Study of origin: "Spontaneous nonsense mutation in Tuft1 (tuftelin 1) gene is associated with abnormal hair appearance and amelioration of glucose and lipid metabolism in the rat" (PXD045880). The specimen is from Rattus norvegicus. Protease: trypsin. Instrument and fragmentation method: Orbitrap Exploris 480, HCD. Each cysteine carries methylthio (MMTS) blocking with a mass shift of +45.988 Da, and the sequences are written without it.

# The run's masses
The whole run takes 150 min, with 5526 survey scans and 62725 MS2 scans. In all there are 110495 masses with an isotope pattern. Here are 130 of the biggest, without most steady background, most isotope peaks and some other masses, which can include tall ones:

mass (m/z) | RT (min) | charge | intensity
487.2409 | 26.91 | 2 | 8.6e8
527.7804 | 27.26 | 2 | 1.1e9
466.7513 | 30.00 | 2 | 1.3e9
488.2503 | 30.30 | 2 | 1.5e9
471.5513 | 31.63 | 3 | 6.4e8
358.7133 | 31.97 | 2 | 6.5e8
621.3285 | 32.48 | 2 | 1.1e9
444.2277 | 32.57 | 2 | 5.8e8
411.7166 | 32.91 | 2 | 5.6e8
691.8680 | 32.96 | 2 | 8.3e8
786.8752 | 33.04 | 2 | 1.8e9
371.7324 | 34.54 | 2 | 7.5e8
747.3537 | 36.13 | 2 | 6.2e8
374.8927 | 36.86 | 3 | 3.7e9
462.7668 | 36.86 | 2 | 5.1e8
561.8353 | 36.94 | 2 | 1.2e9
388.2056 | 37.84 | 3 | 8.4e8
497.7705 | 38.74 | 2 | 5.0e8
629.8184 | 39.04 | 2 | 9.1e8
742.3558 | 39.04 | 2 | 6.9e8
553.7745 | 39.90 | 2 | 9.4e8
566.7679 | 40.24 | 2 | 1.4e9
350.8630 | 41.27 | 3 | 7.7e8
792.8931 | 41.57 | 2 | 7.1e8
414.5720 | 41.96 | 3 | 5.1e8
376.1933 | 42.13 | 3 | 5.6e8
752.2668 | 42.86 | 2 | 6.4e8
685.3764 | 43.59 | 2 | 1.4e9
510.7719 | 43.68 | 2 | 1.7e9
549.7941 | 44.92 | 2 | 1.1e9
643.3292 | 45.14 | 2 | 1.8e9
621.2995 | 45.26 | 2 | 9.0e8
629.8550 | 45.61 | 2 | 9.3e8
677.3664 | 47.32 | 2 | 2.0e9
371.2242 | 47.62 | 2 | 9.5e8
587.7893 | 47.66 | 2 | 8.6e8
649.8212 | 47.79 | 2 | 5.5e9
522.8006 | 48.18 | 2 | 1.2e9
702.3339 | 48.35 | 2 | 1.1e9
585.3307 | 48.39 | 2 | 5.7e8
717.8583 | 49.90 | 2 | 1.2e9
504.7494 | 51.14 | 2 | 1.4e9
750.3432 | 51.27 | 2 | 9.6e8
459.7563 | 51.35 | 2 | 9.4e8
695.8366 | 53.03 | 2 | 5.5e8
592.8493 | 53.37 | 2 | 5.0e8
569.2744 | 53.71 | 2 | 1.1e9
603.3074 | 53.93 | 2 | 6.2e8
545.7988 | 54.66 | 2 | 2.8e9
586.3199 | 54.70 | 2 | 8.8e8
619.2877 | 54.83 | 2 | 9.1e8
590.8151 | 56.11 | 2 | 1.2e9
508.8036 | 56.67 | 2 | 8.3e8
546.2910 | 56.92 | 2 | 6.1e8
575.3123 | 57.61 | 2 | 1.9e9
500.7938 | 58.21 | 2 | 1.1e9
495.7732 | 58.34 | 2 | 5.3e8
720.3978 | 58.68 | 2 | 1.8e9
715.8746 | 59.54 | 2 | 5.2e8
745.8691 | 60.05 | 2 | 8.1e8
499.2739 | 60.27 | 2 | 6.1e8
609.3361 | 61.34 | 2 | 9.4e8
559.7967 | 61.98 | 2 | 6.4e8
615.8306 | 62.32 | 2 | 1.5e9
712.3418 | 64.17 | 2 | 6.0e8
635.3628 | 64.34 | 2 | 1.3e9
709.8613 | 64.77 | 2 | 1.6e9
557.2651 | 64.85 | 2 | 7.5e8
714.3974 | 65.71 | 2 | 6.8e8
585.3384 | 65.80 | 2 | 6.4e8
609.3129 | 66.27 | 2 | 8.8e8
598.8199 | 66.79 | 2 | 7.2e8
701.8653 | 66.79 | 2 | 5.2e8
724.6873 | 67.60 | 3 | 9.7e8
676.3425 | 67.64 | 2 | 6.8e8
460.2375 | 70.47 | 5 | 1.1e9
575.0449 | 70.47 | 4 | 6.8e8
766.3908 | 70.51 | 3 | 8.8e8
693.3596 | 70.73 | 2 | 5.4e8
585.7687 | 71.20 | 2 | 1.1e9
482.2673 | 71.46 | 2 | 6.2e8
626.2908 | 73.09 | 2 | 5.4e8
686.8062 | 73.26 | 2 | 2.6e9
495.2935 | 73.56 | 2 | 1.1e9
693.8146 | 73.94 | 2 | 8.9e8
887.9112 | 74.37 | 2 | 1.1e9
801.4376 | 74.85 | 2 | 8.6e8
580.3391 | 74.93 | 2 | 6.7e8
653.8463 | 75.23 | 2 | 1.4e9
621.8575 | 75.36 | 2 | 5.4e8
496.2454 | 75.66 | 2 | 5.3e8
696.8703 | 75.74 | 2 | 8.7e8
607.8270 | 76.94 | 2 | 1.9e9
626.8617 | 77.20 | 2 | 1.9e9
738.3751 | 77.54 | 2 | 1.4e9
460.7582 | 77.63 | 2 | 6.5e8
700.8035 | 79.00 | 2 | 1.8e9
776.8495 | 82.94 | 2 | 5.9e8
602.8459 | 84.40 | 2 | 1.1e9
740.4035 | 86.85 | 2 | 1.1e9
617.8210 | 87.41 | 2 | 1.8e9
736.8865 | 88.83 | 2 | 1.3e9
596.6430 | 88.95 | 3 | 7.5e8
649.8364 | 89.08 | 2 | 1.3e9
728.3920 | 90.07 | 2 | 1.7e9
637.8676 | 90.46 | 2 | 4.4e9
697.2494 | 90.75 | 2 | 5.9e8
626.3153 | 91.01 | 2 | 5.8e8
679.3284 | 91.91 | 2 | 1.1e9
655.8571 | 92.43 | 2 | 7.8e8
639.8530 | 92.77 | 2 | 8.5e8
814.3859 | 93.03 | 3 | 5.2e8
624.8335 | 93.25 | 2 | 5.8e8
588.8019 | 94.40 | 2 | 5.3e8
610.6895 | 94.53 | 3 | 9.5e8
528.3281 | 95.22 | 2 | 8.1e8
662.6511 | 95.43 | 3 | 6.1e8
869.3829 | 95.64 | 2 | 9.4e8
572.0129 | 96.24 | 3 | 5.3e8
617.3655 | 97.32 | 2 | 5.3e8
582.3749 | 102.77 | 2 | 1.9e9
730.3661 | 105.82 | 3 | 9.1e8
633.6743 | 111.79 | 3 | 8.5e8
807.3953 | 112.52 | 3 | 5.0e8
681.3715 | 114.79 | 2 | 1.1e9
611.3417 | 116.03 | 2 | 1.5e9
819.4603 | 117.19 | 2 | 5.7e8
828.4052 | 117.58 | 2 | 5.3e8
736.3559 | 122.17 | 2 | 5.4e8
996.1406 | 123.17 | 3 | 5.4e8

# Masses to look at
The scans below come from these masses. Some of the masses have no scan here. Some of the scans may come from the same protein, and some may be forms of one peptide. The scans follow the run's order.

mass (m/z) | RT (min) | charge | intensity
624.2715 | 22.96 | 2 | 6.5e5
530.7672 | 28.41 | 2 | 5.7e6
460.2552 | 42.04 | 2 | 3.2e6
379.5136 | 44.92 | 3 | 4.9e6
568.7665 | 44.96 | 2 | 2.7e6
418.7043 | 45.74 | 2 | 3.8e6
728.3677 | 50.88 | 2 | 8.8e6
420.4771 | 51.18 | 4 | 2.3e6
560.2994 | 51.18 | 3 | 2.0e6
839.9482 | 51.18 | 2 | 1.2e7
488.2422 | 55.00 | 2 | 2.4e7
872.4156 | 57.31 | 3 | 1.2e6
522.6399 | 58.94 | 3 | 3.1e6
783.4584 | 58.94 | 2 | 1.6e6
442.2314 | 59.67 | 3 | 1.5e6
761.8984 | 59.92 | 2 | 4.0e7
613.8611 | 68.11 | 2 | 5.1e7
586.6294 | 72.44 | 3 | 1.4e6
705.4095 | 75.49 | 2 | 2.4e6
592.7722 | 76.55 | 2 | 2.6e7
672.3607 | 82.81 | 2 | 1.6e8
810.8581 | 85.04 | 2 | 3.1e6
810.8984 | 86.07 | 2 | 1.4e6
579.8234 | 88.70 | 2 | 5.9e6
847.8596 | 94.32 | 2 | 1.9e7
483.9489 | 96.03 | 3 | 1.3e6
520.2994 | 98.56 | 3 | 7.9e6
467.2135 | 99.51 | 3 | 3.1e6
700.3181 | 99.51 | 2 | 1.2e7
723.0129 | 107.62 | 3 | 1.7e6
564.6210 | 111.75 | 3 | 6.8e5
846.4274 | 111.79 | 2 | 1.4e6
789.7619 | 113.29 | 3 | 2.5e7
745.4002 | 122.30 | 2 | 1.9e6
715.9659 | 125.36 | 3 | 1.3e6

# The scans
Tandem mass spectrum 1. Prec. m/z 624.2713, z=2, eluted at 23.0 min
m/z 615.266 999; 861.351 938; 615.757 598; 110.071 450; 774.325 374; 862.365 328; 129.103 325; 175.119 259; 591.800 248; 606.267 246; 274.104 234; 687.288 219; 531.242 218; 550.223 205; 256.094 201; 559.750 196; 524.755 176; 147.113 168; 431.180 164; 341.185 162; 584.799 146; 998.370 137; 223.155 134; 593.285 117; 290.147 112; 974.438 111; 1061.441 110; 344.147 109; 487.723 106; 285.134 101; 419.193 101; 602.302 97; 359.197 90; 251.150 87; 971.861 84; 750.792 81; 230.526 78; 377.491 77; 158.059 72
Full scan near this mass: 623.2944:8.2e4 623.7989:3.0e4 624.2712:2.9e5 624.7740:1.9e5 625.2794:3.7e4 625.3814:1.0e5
Marked peaks: {"y1+": 175.12, "y2+": 290.15, "y3+": 419.19, "y4+": 550.22, "y5+": 687.29, "y5++": 344.15, "y6+": 774.33, "y7+": 861.35, "y7++": 431.18, "y8+": 974.44, "y8++": 487.72, "y9++": 531.24, "y10++": 559.75, "b3+": 274.10, "b3-H2O+": 256.09, "precursor-H2O++": 615.27, "precursor-NH3++": 615.76, "immonium H": 110.07}
Call: EGSISSHMEDR 0.99
From: Interferon-induced protein with tetratricopeptide repeats 3 (Ifit3, A0ABK0M1M6)

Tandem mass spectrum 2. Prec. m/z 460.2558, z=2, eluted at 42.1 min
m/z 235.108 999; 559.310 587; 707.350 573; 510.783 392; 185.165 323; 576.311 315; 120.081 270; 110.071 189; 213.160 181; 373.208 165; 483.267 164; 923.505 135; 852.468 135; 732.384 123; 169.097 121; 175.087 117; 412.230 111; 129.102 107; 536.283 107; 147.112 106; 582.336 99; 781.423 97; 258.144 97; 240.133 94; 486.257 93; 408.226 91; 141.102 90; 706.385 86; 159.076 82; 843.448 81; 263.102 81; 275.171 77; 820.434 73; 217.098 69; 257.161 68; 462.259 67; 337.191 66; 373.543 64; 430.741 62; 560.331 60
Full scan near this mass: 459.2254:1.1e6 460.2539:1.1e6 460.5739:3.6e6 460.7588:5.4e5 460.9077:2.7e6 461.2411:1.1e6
Marked peaks: {"y6+": 576.31, "y7+": 707.35, "y8+": 820.43, "b2+": 213.16, "a2+": 185.17, "internal GSL-H2O": 240.13, "internal GSL": 258.14}
Call: VLMGGSLSR 0.98
From: Epithelial splicing regulatory protein 2 (Esrp2, B2RYJ8)

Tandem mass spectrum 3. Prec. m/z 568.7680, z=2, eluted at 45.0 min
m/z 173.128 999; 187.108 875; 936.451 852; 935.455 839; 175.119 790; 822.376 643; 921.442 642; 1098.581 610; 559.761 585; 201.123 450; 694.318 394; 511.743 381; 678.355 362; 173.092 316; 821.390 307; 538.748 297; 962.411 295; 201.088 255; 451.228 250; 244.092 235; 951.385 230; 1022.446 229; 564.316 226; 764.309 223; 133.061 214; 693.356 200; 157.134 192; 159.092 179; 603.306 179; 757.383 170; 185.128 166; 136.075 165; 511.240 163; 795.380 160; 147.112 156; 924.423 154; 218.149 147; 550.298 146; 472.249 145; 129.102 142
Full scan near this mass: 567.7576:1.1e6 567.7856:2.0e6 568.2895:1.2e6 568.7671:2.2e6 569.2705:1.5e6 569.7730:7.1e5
Marked peaks: {"y1+": 175.12, "y3+": 451.23, "y4+": 564.32, "y5+": 693.36, "y7+": 936.45, "b2+": 201.09, "b8+": 962.41, "a2+": 173.09, "precursor-H2O++": 559.76}
Call: AEDQELFER 0.99
From: Interferon-induced protein with tetratricopeptide repeats 3 (Ifit3, A0ABK0M1M6)

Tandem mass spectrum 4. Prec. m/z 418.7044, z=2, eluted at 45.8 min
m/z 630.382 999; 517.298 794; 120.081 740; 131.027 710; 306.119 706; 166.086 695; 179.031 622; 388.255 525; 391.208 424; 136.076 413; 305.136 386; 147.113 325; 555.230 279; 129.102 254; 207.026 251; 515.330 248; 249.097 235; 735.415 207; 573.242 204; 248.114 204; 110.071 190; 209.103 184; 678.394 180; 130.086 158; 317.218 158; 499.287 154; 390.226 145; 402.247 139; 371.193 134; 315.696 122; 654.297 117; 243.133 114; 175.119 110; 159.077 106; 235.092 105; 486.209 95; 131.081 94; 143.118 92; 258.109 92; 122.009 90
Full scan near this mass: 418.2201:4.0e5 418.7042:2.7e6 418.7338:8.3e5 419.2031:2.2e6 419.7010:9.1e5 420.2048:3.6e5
Marked peaks: {"y1+": 147.11, "y3+": 317.22, "y4+": 388.26, "y5+": 517.30, "y6+": 630.38, "y6++": 315.70, "b2+": 207.03, "y1-H2O+": 129.10, "y1-NH3+": 130.09, "y5-H2O+": 499.29, "a2+": 179.03, "internal EAG": 258.11, "internal LEAG": 371.19}
Call: GCLEAGIK 0.99
From: NLR family member X1 (Nlrx1, Q5FVQ8)

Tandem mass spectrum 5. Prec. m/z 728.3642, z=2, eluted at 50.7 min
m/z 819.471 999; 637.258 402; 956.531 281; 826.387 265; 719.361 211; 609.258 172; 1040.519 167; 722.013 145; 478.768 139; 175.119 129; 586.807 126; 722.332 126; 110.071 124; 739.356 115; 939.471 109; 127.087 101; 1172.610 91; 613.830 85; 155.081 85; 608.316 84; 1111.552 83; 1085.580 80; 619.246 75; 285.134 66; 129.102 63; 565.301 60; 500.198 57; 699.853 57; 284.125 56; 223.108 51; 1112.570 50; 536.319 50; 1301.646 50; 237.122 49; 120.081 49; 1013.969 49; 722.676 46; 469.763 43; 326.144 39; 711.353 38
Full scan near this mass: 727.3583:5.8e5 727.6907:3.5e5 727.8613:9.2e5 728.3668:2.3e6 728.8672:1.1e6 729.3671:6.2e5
Marked peaks: {"y1+": 175.12, "y4+": 536.32, "y7+": 819.47, "y8+": 956.53, "y8++": 478.77, "y9+": 1085.58, "y10+": 1172.61, "y10++": 586.81, "y11+": 1301.65, "y12++": 699.85, "b2+": 155.08, "b3+": 284.13, "b5+": 500.20, "b6+": 637.26, "y8-H2O++": 469.76, "b6-H2O+": 619.25, "a2+": 127.09, "a6+": 609.26, "precursor-H2O++": 719.36, "immonium H": 110.07, "immonium F": 120.08}
Call: GPESEHPSVTLFR 0.99
From: Aminoacylase-1A (Acy1a, Q6AYS7)

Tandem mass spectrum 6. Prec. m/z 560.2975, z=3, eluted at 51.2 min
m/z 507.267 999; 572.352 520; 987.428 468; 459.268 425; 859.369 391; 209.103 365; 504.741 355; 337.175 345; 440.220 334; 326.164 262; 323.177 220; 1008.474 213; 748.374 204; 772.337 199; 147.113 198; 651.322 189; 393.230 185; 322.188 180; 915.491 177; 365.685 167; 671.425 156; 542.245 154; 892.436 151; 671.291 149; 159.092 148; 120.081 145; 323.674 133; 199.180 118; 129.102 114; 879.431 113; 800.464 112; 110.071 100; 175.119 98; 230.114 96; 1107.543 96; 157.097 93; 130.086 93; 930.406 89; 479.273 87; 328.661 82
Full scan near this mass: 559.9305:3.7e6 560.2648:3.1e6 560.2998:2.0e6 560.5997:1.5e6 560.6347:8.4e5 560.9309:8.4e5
Marked peaks: {"y1+": 175.12, "y4+": 459.27, "y5+": 572.35, "y6+": 671.43, "y7+": 800.46, "y8+": 915.49, "b5+": 651.32, "b5++": 326.16, "b7+": 879.43, "b7++": 440.22, "b8+": 1008.47, "b8++": 504.74, "b9+": 1107.54, "b2-NH3++": 120.08, "immonium H": 110.07}
Call: RVHEEIDEVIGQVR 0.90
From: Cytochrome P450 2D26 (Cyp2d26, P10634)

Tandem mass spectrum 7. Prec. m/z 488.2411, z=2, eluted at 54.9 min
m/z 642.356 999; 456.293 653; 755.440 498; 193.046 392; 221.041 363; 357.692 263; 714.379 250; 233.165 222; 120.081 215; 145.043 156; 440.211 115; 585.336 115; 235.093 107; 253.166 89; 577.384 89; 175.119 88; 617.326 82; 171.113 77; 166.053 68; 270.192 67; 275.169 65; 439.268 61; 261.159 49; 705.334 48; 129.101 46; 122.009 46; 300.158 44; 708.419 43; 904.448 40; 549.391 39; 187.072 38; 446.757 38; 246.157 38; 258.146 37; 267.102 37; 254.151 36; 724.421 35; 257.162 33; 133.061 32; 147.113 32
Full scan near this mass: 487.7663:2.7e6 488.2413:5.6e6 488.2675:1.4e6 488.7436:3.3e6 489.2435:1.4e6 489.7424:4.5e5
Marked peaks: {"y1+": 175.12, "y2+": 246.16, "y4+": 456.29, "y5+": 585.34, "y6+": 642.36, "y7+": 755.44, "b2+": 221.04, "y4-NH3+": 439.27, "a2+": 193.05, "internal LG": 171.11, "internal GE": 187.07, "internal LGE": 300.16}
Call: ACLGEPLAR 0.99
From: Cytochrome P450 2D26 (Cyp2d26, P10634) (or a close relative)

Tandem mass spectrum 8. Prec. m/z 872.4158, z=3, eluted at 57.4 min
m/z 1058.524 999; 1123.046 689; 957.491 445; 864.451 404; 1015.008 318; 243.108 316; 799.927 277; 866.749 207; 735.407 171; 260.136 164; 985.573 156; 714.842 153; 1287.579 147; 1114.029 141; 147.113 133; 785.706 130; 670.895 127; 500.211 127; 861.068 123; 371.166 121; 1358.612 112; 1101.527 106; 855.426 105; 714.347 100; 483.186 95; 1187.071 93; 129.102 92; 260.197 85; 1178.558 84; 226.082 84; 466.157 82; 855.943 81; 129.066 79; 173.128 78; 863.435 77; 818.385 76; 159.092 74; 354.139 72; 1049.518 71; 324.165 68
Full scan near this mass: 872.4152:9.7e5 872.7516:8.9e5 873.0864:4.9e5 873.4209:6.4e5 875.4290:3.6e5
Marked peaks: {"y1+": 147.11, "y2+": 260.20, "y10+": 985.57, "y13++": 670.90, "y14++": 735.41, "y15++": 799.93, "y16++": 864.45, "y17++": 957.49, "y18++": 1015.01, "y19++": 1058.52, "y20++": 1123.05, "y21++": 1187.07, "b2+": 129.07, "b3+": 243.11, "b4+": 371.17, "b5+": 500.21, "y1-H2O+": 129.10, "y16-NH3++": 855.94, "y19-H2O++": 1049.52, "y20-H2O++": 1114.03, "y21-NH3++": 1178.56, "b3-NH3+": 226.08, "b4-NH3+": 354.14, "b5-NH3+": 483.19, "precursor-NH3+++": 866.75, "immonium W": 159.09}
Call: AGNQESDWEEEQARPLGSTQAALK 0.99
From: Nuclear mitotic apparatus protein 1 (Numa1, F1LW91)

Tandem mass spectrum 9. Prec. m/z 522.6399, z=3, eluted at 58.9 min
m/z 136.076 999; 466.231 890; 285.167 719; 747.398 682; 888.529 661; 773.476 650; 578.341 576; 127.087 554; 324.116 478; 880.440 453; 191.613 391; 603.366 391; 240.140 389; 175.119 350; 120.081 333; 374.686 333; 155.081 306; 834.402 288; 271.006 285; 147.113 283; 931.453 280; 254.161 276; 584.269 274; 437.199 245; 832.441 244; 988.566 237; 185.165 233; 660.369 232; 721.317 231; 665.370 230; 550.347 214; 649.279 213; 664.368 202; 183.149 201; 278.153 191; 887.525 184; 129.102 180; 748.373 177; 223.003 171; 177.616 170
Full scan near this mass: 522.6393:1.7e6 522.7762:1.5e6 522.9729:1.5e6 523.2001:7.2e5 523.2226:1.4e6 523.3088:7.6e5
Marked peaks: {"y1+": 147.11, "y5+": 603.37, "y7+": 773.48, "y9+": 988.57, "b2+": 285.17, "b3++": 191.61, "b4++": 240.14, "b5+": 578.34, "b6+": 665.37, "y1-H2O+": 129.10, "b8-H2O+": 832.44, "a5+": 550.35}
Call: RQPPVSQGLLETLK 0.99
From: Sulfate anion transporter 1 (Slc26a1, P45380)

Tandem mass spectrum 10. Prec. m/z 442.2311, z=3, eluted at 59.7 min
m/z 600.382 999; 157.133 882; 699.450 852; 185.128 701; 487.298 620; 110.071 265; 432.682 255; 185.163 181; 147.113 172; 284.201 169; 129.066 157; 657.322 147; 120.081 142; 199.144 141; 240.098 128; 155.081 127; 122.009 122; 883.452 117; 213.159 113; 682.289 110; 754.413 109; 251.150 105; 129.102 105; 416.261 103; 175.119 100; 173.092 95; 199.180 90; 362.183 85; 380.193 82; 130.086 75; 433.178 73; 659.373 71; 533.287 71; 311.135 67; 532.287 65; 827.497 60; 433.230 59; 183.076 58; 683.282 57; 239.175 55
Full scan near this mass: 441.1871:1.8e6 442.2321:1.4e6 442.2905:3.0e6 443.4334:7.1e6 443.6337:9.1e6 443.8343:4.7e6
Marked peaks: {"y1+": 147.11, "y6+": 754.41, "y7+": 883.45, "y1-H2O+": 129.10, "y1-NH3+": 130.09, "y7-H2O++": 433.23, "b2-H2O+": 240.10, "b3-H2O+": 311.14, "immonium H": 110.07}
Call: EQALEDLEHLK 0.90
From: NF-kappa-B essential modulator (Ikbkg, Q6TMG5)
Likely co-fragmented peptide: ALVLAQIR, charge 2, m/z 442.29; its peaks: y1+ 175.12, b2+ 185.13, y3+ 416.26, y4+ 487.30, y5+ 600.38, y6+ 699.45

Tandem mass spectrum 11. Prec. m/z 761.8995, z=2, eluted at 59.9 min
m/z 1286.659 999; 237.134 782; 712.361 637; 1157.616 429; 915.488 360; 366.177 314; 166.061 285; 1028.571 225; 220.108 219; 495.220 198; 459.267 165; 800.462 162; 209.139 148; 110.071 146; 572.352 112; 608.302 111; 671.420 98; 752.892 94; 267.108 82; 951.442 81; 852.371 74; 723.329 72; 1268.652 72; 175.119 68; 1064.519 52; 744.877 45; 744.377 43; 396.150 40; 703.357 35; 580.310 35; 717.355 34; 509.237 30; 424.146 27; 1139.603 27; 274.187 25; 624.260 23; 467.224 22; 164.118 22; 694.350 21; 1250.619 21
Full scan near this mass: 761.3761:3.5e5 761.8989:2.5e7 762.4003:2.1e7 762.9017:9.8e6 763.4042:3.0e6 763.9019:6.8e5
Against scan 6, this peptide measures about 156.09 Da lighter. Recurring here: that scan's y1+, y4+, y5+, y6+, y7+ and y8+. Shifted by that mass: scan 6's b7+ to 723.33 (b6+ here), b8+ to 852.37 (b7+ here), b9+ to 951.44 (b8+ here).
Marked peaks: {"y1+": 175.12, "y2+": 274.19, "y4+": 459.27, "y5+": 572.35, "y6+": 671.42, "y7+": 800.46, "y8+": 915.49, "y9+": 1028.57, "y10+": 1157.62, "y11+": 1286.66, "y12++": 712.36, "b2+": 237.13, "b3+": 366.18, "b4+": 495.22, "b5+": 608.30, "b6+": 723.33, "b7+": 852.37, "b8+": 951.44, "b9+": 1064.52, "y10-H2O+": 1139.60, "y11-H2O+": 1268.65, "y12-H2O++": 703.36, "b8-H2O++": 467.22, "a2+": 209.14, "a5+": 580.31, "precursor-H2O++": 752.89, "internal HE": 267.11, "internal HEE": 396.15, "internal HEEI": 509.24, "immonium H": 110.07}
Call: VHEEIDEVIGQVR 0.99
From: Cytochrome P450 2D26 (Cyp2d26, P10634)

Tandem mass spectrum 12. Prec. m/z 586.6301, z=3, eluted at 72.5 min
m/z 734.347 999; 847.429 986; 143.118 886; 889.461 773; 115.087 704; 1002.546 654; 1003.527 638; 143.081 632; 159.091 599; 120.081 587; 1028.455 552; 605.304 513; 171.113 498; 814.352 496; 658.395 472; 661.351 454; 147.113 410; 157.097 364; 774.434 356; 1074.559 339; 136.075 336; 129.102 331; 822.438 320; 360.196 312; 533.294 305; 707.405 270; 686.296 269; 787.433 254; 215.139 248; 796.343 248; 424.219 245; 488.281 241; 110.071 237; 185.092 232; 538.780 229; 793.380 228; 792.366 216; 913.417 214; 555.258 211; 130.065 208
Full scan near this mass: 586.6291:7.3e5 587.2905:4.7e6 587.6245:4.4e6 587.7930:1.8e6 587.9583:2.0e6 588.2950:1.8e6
Marked peaks: {"y4+": 488.28, "y6+": 658.40, "y7+": 787.43}
Call: QEQQSLEQEGLEALR 0.60
From: Secernin-2 (Scrn2, Q6AYR8), if the peptide is right
Likely co-fragmented peptide: GILDIQSVEAK, charge 2, m/z 586.83; its peaks: y1+ 147.11, b2+ 171.11, y5+ 533.29, y6+ 661.35, y7+ 774.43, y8+ 889.46, y9+ 1002.55

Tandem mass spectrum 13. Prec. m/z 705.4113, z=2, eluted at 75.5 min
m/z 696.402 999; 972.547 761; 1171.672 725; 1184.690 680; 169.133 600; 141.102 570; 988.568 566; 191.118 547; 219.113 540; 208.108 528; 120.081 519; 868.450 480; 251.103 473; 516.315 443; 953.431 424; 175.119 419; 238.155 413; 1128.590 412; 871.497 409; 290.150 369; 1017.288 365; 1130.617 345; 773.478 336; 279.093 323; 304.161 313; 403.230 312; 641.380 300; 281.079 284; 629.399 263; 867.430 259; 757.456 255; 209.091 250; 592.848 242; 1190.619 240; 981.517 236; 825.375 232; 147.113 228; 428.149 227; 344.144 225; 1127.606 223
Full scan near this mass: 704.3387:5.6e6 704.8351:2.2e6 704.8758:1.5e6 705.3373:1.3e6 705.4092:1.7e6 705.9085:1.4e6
Relative to scan 9, this peptide measures about 156.09 Da lighter. Shared peaks include that scan's y1+, y7+ and y9+.
Marked peaks: {"y1+": 147.11, "y7+": 773.48, "y9+": 988.57, "y11+": 1184.69, "y11++": 592.85, "y12++": 641.38, "b2-H2O+": 208.11, "b2-NH3+": 209.09, "precursor-H2O++": 696.40}
Call: QPPVSQGLLETLK 0.90
From: Sulfate anion transporter 1 (Slc26a1, P45380)
Likely co-fragmented peptide: AFAM[Oxidation]TNQILVER, charge 2, m/z 704.87; its peaks: y1+ 175.12, b2+ 219.11, b3+ 290.15, y2+ 304.16, y3+ 403.23, y4+ 516.32, y5+ 629.40, y6+ 757.46, y7+ 871.50, y8+ 972.55, y10+ 1190.62

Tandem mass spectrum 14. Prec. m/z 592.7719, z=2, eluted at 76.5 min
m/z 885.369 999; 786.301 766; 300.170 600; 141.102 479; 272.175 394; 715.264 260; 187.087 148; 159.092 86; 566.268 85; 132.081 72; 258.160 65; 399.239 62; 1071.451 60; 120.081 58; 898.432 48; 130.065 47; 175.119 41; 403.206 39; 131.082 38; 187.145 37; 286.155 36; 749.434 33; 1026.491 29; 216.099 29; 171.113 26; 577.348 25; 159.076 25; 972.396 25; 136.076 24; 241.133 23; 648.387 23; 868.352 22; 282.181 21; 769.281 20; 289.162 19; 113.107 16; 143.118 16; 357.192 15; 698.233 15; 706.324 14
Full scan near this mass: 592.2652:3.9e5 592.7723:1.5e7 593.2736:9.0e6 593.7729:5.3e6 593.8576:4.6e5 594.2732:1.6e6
Marked peaks: {"y1+": 175.12, "y3+": 289.16, "y4+": 403.21, "y5+": 566.27, "y6+": 715.26, "y7+": 786.30, "y8+": 885.37, "y9+": 1071.45, "b2+": 300.17, "b3+": 399.24, "y6-NH3+": 698.23, "y7-NH3+": 769.28, "y8-NH3+": 868.35, "a2+": 272.18, "internal VA-CO": 143.12, "internal VA": 171.11, "internal WV-CO": 258.16, "internal WV": 286.16, "internal WVA": 357.19, "immonium Y": 136.08, "immonium W": 159.09}
Call: LWVACYNGGR 0.99
From: Regucalcin (Rgn, Q03336)
Likely co-fragmented peptide: SAGACTAAAFLR, charge 2, m/z 592.78; its peaks: b2+ 159.08, b3+ 216.10, y5+ 577.35, y6+ 648.39, y7+ 749.43, y8+ 898.43, y10+ 1026.49

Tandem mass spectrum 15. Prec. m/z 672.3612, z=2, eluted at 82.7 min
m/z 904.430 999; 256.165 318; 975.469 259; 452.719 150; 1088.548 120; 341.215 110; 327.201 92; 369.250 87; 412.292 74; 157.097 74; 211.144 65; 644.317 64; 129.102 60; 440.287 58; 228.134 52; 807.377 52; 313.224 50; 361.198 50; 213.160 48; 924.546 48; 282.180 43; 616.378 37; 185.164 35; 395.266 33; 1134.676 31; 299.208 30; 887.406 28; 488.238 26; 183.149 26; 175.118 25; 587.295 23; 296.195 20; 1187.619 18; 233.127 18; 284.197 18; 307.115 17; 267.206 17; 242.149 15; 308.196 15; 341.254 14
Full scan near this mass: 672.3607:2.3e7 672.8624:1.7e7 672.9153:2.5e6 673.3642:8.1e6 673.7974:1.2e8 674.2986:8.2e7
Marked peaks: {"y1+": 175.12, "y2+": 361.20, "y4+": 587.30, "y5+": 644.32, "y6+": 807.38, "y7+": 904.43, "y7++": 452.72, "y8+": 975.47, "y8++": 488.24, "y9+": 1088.55, "y10+": 1187.62, "b2+": 157.10, "b3+": 256.17, "b4+": 369.25, "b5+": 440.29, "y7-NH3+": 887.41, "a2+": 129.10, "a4+": 341.25, "a5+": 412.29, "internal VL-CO": 185.16, "internal VL": 213.16, "internal LAP": 282.18, "internal VLA": 284.20}
Call: GVVLAPYGPEWR 0.99
From: Cytochrome P450 2D26 (Cyp2d26, P10634) (or a close relative)

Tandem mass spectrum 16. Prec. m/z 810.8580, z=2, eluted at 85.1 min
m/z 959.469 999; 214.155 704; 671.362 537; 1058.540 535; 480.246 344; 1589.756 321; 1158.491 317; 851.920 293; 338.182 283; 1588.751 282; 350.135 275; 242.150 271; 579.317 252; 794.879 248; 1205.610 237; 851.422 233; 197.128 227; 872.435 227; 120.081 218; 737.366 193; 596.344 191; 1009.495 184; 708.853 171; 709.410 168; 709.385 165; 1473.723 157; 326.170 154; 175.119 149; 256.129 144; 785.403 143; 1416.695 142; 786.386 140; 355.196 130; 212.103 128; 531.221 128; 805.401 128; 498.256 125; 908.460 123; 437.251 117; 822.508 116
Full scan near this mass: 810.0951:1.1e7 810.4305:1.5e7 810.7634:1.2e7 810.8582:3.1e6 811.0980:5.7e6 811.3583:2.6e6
Marked peaks: {"y7+": 805.40, "y9+": 1009.50, "y10+": 1158.49, "b3+": 350.14, "immonium F": 120.08}
Call: YGEICGFSDTNLQK 0.90
From: NLR family member X1 (Nlrx1, Q5FVQ8)

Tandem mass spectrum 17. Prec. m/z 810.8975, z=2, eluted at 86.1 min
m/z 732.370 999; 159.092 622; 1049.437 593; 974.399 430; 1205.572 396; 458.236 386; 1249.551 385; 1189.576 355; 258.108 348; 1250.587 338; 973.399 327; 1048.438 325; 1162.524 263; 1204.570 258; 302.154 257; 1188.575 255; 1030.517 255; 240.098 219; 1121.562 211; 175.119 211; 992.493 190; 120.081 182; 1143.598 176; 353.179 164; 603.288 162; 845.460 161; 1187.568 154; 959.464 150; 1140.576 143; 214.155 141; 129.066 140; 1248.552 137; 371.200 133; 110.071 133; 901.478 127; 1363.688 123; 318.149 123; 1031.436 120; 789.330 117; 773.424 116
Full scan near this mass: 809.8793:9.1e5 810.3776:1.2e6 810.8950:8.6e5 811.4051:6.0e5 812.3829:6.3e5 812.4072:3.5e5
Marked peaks: {"y1+": 175.12, "y6+": 773.42, "y7+": 901.48, "y8+": 1030.52, "y9+": 1143.60}
Call: LCSQLEQLELENR 0.90
From: GRIP1-associated protein 1 (Gripap1, Q9JHZ4)

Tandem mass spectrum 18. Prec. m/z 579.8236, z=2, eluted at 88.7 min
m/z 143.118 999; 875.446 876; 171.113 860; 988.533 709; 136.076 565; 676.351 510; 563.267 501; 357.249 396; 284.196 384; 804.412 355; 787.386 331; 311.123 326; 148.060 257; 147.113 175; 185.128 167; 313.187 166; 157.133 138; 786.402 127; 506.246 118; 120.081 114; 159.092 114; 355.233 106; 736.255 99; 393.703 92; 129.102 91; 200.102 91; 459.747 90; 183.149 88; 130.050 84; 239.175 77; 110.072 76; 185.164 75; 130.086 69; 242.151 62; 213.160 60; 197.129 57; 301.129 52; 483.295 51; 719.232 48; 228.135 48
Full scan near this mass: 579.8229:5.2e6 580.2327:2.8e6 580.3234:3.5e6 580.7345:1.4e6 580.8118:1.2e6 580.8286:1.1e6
Marked peaks: {"y1+": 147.11, "y3+": 357.25, "y4+": 506.25, "y5+": 563.27, "y6+": 676.35, "y7+": 804.41, "y8+": 875.45, "y9+": 988.53, "b2+": 171.11, "b3+": 284.20, "b4+": 355.23, "b5+": 483.30, "y1-H2O+": 129.10, "y1-NH3+": 130.09, "y7-NH3+": 787.39, "a2+": 143.12, "internal LA-CO": 157.13, "internal LA": 185.13, "internal VL-CO": 185.16, "internal AQ": 200.10, "internal VL": 213.16, "internal QL": 242.15, "internal LAQ": 313.19}
Call: AVLAQLGCPIK 0.99
From: NLR family member X1 (Nlrx1, Q5FVQ8)

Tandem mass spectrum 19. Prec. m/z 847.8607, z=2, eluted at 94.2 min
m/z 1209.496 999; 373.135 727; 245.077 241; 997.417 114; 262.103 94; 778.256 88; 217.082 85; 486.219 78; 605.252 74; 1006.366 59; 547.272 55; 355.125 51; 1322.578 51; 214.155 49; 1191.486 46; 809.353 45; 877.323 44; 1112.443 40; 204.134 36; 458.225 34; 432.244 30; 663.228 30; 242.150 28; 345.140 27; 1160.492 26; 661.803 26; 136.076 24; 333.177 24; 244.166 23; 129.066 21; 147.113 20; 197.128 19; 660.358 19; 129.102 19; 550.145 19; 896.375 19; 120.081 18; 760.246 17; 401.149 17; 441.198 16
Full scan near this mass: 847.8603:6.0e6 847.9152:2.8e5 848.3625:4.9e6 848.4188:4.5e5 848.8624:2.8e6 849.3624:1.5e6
Marked peaks: {"y1+": 147.11, "y2+": 204.13, "y3+": 333.18, "y4+": 432.24, "y5+": 547.27, "y6+": 660.36, "y7+": 809.35, "y9+": 997.42, "y10+": 1112.44, "y11+": 1209.50, "y11++": 605.25, "y12+": 1322.58, "b2+": 245.08, "b3+": 373.14, "b4+": 486.22, "y1-H2O+": 129.10, "y11-H2O+": 1191.49, "b3-H2O+": 355.13, "a2+": 217.08, "a3+": 345.14, "a4+": 458.23, "internal QI-CO": 214.16, "internal QI": 242.15, "internal PDGM": 401.15, "internal PDGMC": 550.15, "internal PDGMCI": 663.23}
Call: DEQIPDGMCIDVEGK 0.99
From: Regucalcin (Rgn, Q03336)

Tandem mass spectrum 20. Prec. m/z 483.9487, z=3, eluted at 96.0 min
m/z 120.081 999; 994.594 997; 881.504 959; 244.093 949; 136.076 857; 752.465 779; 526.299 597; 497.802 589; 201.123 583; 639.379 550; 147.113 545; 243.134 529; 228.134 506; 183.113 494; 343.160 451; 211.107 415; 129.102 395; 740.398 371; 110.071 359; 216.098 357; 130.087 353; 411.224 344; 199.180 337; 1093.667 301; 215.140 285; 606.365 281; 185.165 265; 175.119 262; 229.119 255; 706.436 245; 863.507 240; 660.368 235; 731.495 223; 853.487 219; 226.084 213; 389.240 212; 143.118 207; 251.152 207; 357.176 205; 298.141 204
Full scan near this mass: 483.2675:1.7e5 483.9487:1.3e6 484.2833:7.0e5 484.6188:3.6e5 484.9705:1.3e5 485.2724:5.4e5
Marked peaks: {"y1+": 147.11, "y3+": 389.24, "y4+": 526.30, "y5+": 639.38, "y6+": 752.47, "y7+": 881.50, "y8+": 994.59, "y8++": 497.80, "y9+": 1093.67, "b2+": 228.13, "b3+": 357.18, "y1-H2O+": 129.10, "y1-NH3+": 130.09, "y7-H2O+": 863.51, "y11-NH3++": 660.37, "b2-NH3+": 211.11, "internal EV-CO": 201.12, "internal LE-CO": 215.14, "internal NE-CO": 216.10, "internal NE-H2O": 226.08, "internal EV": 229.12, "internal LE": 243.13, "internal NE": 244.09, "internal LH": 251.15, "internal NEV": 343.16, "immonium H": 110.07}
Call: INEVLELLHLEK 0.99
From: a variant or close relative of ATP-binding cassette, subfamily G (WHITE), member 3 (Gbp6, A0A8I6A6V0)

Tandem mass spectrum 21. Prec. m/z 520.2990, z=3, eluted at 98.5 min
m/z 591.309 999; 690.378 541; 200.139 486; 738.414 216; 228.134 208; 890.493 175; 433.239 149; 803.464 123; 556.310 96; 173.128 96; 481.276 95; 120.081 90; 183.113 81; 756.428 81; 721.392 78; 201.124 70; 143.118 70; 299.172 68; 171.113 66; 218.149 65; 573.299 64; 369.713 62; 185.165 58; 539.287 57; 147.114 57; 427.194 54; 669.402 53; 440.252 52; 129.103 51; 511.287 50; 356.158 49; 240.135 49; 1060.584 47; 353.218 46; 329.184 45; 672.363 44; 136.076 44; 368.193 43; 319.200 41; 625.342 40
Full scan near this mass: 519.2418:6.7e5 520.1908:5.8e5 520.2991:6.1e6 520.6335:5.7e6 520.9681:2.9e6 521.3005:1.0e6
Marked peaks: {"y1+": 147.11, "y2+": 218.15, "y3+": 319.20, "y5+": 433.24, "y7+": 591.31, "y8+": 690.38, "y9+": 803.46, "y10+": 890.49, "y12+": 1060.58, "b2+": 228.13, "b3+": 299.17, "b6+": 556.31, "b7+": 669.40, "b8+": 756.43, "y1-H2O+": 129.10, "y2-NH3+": 201.12, "y7-H2O+": 573.30, "y8-H2O+": 672.36, "b4-H2O+": 368.19, "b5-H2O+": 481.28, "b6-NH3+": 539.29, "b8-H2O+": 738.41, "a2+": 200.14, "internal LG-CO": 143.12, "internal LG": 171.11, "internal ASLG": 329.18}
Call: NLASLGLSLVASGGTAK 0.99
From: Bifunctional purine biosynthesis protein ATIC (Atic, O35567)

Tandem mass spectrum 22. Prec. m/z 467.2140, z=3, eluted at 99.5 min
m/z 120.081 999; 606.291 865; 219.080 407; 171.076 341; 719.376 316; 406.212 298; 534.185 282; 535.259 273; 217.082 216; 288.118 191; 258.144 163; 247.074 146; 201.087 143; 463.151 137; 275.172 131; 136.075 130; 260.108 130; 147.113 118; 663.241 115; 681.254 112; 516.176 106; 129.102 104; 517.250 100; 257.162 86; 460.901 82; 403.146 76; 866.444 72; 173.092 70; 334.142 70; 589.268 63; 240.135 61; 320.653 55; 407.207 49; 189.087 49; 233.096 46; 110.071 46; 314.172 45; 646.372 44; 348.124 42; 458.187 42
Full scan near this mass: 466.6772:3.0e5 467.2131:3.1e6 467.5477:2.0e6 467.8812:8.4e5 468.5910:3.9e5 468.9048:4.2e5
Marked peaks: {"y1+": 147.11, "y2+": 275.17, "y3+": 406.21, "y4+": 535.26, "y5+": 606.29, "y6+": 719.38, "y7+": 866.44, "b2+": 247.07, "b3+": 348.12, "b4+": 463.15, "b5+": 534.19, "b6+": 681.25, "y1-H2O+": 129.10, "y2-H2O+": 257.16, "y2-NH3+": 258.14, "y5-NH3+": 589.27, "b5-H2O+": 516.18, "b6-H2O+": 663.24, "a2+": 219.08, "internal AE-CO": 173.09, "internal TD-CO": 189.09, "internal AE": 201.09, "internal TD": 217.08, "internal MT": 233.10, "internal MQ": 260.11, "internal TDA": 288.12, "internal LAE": 314.17, "internal DAF": 334.14, "immonium F": 120.08}
Call: DMTDAFLAEMQK 0.99
From: Cytochrome P450 2D26 (Cyp2d26, P10634)

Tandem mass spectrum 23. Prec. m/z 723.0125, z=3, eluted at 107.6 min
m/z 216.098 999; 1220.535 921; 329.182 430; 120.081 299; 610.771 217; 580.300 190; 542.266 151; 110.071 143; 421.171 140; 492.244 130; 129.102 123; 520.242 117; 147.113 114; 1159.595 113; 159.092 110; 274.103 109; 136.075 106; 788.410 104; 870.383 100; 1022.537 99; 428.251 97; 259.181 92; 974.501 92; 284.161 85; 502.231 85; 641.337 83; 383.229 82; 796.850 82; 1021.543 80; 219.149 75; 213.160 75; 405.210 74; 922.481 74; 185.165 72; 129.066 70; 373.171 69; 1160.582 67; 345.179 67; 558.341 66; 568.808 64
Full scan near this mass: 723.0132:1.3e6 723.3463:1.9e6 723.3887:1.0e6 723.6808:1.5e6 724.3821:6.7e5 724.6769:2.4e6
Marked peaks: {"y1+": 147.11, "y4+": 405.21, "y5+": 542.27, "y6+": 641.34, "y7+": 788.41, "y10+": 1220.54, "y10++": 610.77, "y14++": 796.85, "y15++": 870.38, "b2+": 216.10, "b3+": 329.18, "b4+": 428.25, "y1-H2O+": 129.10, "internal IV-CO": 185.17, "internal IV": 213.16, "internal GTD": 274.10, "internal GTDV": 373.17, "internal FGTD": 421.17, "immonium H": 110.07, "immonium F": 120.08, "immonium W": 159.09}
Call: TNIVFGTDVPCWFVHNSGK 0.99
From: Inter-alpha-trypsin inhibitor heavy chain 2 (Itih2, A0A8I5ZVC4)

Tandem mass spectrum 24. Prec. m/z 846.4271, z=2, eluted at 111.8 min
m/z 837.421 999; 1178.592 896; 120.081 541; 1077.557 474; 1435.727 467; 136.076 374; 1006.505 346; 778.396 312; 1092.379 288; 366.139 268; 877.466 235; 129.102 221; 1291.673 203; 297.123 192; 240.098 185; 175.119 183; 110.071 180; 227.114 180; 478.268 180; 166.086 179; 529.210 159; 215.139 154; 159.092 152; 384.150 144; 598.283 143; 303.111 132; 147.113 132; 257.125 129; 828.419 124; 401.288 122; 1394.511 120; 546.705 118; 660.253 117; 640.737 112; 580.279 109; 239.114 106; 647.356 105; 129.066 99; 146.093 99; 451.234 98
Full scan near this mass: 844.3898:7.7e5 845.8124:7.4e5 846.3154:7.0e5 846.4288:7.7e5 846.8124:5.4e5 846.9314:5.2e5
Marked peaks: {"y1+": 175.12, "y3+": 401.29, "y5+": 647.36, "y6+": 778.40, "y7+": 877.47, "y8+": 1006.51, "y10+": 1178.59, "y11+": 1291.67, "y13+": 1435.73, "b2+": 257.13, "b2-H2O+": 239.11, "b2-NH3+": 240.10, "b3-NH3+": 297.12, "b4-NH3+": 384.15, "b6-NH3+": 598.28, "precursor-H2O++": 837.42, "internal IT": 215.14}
Call: QQGSITAEVMMDILR 0.99
From: Secernin-2 (Scrn2, Q6AYR8)

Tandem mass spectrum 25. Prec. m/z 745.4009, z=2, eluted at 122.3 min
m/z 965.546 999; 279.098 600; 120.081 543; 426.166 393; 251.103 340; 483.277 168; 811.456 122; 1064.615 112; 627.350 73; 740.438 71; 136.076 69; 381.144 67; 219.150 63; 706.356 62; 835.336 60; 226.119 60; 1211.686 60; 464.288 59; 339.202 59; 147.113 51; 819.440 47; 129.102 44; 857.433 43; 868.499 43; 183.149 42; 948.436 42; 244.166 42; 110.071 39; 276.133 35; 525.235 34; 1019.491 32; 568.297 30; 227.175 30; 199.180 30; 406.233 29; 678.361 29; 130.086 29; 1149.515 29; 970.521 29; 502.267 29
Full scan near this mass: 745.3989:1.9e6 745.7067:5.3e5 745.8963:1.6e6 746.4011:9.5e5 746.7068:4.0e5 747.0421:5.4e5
Marked peaks: {"y1+": 147.11, "y4+": 464.29, "y5+": 627.35, "y6+": 740.44, "y7+": 868.50, "y8+": 965.55, "y8++": 483.28, "y9+": 1064.62, "y10+": 1211.69, "b2+": 279.10, "b3+": 426.17, "b4+": 525.24, "y1-H2O+": 129.10, "y1-NH3+": 130.09, "a2+": 251.10, "internal PQ": 226.12, "internal PQL": 339.20, "internal PQLY": 502.27, "internal PQLYGF": 706.36, "immonium F": 120.08, "immonium Y": 136.08}
Call: DYFVPQLYGFLK 0.90
From: Inter-alpha-trypsin inhibitor heavy chain 2 (Itih2, A0A8I5ZVC4)

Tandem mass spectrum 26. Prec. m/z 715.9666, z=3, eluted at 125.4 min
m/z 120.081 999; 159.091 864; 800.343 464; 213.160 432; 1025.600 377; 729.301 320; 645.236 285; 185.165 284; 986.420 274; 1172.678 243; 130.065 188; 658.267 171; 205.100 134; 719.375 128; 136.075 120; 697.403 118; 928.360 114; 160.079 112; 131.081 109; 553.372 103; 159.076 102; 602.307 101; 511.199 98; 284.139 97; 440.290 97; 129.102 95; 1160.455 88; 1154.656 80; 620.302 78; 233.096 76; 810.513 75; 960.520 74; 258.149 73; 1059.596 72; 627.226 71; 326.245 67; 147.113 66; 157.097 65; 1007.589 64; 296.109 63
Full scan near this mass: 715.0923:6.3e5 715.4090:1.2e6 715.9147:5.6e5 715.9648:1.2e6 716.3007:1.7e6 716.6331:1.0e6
Marked peaks: {"y1+": 147.11, "y2+": 296.11, "y5+": 511.20, "y6+": 658.27, "y7+": 729.30, "y8+": 800.34, "y9+": 986.42, "b2+": 233.10, "b10+": 1160.46, "y1-H2O+": 129.10, "a2+": 205.10, "internal PW": 284.14, "internal PTDDTD": 645.24, "immonium F": 120.08, "immonium W": 159.09}
Call: MTPTDDTDPWWAAFSGACK 0.90
From: Aminoacylase-1A (Acy1a, Q6AYS7) (or a close relative)

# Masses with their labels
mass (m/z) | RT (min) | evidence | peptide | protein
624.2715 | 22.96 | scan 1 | EGSISSHMEDR | Ifit3
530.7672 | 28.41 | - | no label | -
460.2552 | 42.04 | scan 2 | VLMGGSLSR | Esrp2
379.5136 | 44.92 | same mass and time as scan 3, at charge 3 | AEDQELFER | Ifit3
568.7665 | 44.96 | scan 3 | AEDQELFER | Ifit3
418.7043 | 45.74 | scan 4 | GCLEAGIK | Nlrx1
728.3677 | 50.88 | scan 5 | GPESEHPSVTLFR | Acy1a
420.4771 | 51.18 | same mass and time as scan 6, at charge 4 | RVHEEIDEVIGQVR | Cyp2d26
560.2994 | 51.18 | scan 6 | RVHEEIDEVIGQVR | Cyp2d26
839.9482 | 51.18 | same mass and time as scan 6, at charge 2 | RVHEEIDEVIGQVR | Cyp2d26
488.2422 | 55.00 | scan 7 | ACLGEPLAR | Cyp2d26 (or a close relative)
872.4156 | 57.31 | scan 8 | AGNQESDWEEEQARPLGSTQAALK | Numa1
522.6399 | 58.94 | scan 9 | RQPPVSQGLLETLK | Slc26a1
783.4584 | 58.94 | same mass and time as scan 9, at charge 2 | RQPPVSQGLLETLK | Slc26a1
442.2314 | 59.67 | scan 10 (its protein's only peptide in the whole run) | EQALEDLEHLK | Ikbkg (rests on one peptide)
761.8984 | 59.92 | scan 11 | VHEEIDEVIGQVR | Cyp2d26
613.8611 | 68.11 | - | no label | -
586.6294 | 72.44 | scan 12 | QEQQSLEQEGLEALR (uncertain) | Scrn2, if the peptide is right
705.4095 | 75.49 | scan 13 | QPPVSQGLLETLK | Slc26a1
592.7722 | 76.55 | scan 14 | LWVACYNGGR | Rgn
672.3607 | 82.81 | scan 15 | GVVLAPYGPEWR | Cyp2d26 (or a close relative)
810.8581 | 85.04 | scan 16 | YGEICGFSDTNLQK | Nlrx1
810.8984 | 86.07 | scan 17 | LCSQLEQLELENR | Gripap1
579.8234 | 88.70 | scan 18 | AVLAQLGCPIK | Nlrx1
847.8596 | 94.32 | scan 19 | DEQIPDGMCIDVEGK | Rgn
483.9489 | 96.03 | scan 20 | INEVLELLHLEK | a variant or close relative of Gbp6
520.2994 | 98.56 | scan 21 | NLASLGLSLVASGGTAK | Atic
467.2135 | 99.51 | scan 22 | DMTDAFLAEMQK | Cyp2d26
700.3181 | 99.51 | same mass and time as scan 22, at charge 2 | DMTDAFLAEMQK | Cyp2d26
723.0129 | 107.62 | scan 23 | TNIVFGTDVPCWFVHNSGK | Itih2
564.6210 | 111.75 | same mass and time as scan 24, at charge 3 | QQGSITAEVMMDILR | Scrn2
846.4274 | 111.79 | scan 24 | QQGSITAEVMMDILR | Scrn2
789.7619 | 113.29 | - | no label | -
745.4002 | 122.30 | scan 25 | DYFVPQLYGFLK | Itih2
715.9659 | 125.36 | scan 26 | MTPTDDTDPWWAAFSGACK | Acy1a (or a close relative)

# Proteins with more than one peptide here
- Scans 1 and 3: 2 peptides of Interferon-induced protein with tetratricopeptide repeats 3 (Ifit3, A0ABK0M1M6). These scans cover residues 81-91 and 410-418 of its 465 residues.
- Scans 4, 16 and 18: 3 peptides of NLR family member X1 (Nlrx1, Q5FVQ8). These scans cover residues 304-317, 449-456 and 635-645 of its 973 residues.
- Scans 5 and 26: 2 peptides of Aminoacylase-1A (Acy1a, Q6AYS7). These scans cover residues 5-17 and 314-332 of its 408 residues. 1 of the peptides could also come from a close relative.
- Scans 6, 7, 11, 15 and 22: 5 peptides of Cytochrome P450 2D26 (Cyp2d26, P10634). These scans cover residues 121-132, 273-284, 333-346 and 445-453 of its 500 residues. 2 of the peptides could also come from a close relative.
- Scans 9 and 13: 2 peptides of Sulfate anion transporter 1 (Slc26a1, P45380). These scans cover residues 19-32 of its 703 residues.
- Scans 14 and 19: 2 peptides of Regucalcin (Rgn, Q03336). These scans cover residues 199-223 of its 299 residues.
- Scans 23 and 25: 2 peptides of Inter-alpha-trypsin inhibitor heavy chain 2 (Itih2, A0A8I5ZVC4). These scans cover residues 910-928 and 937-948 of its 950 residues.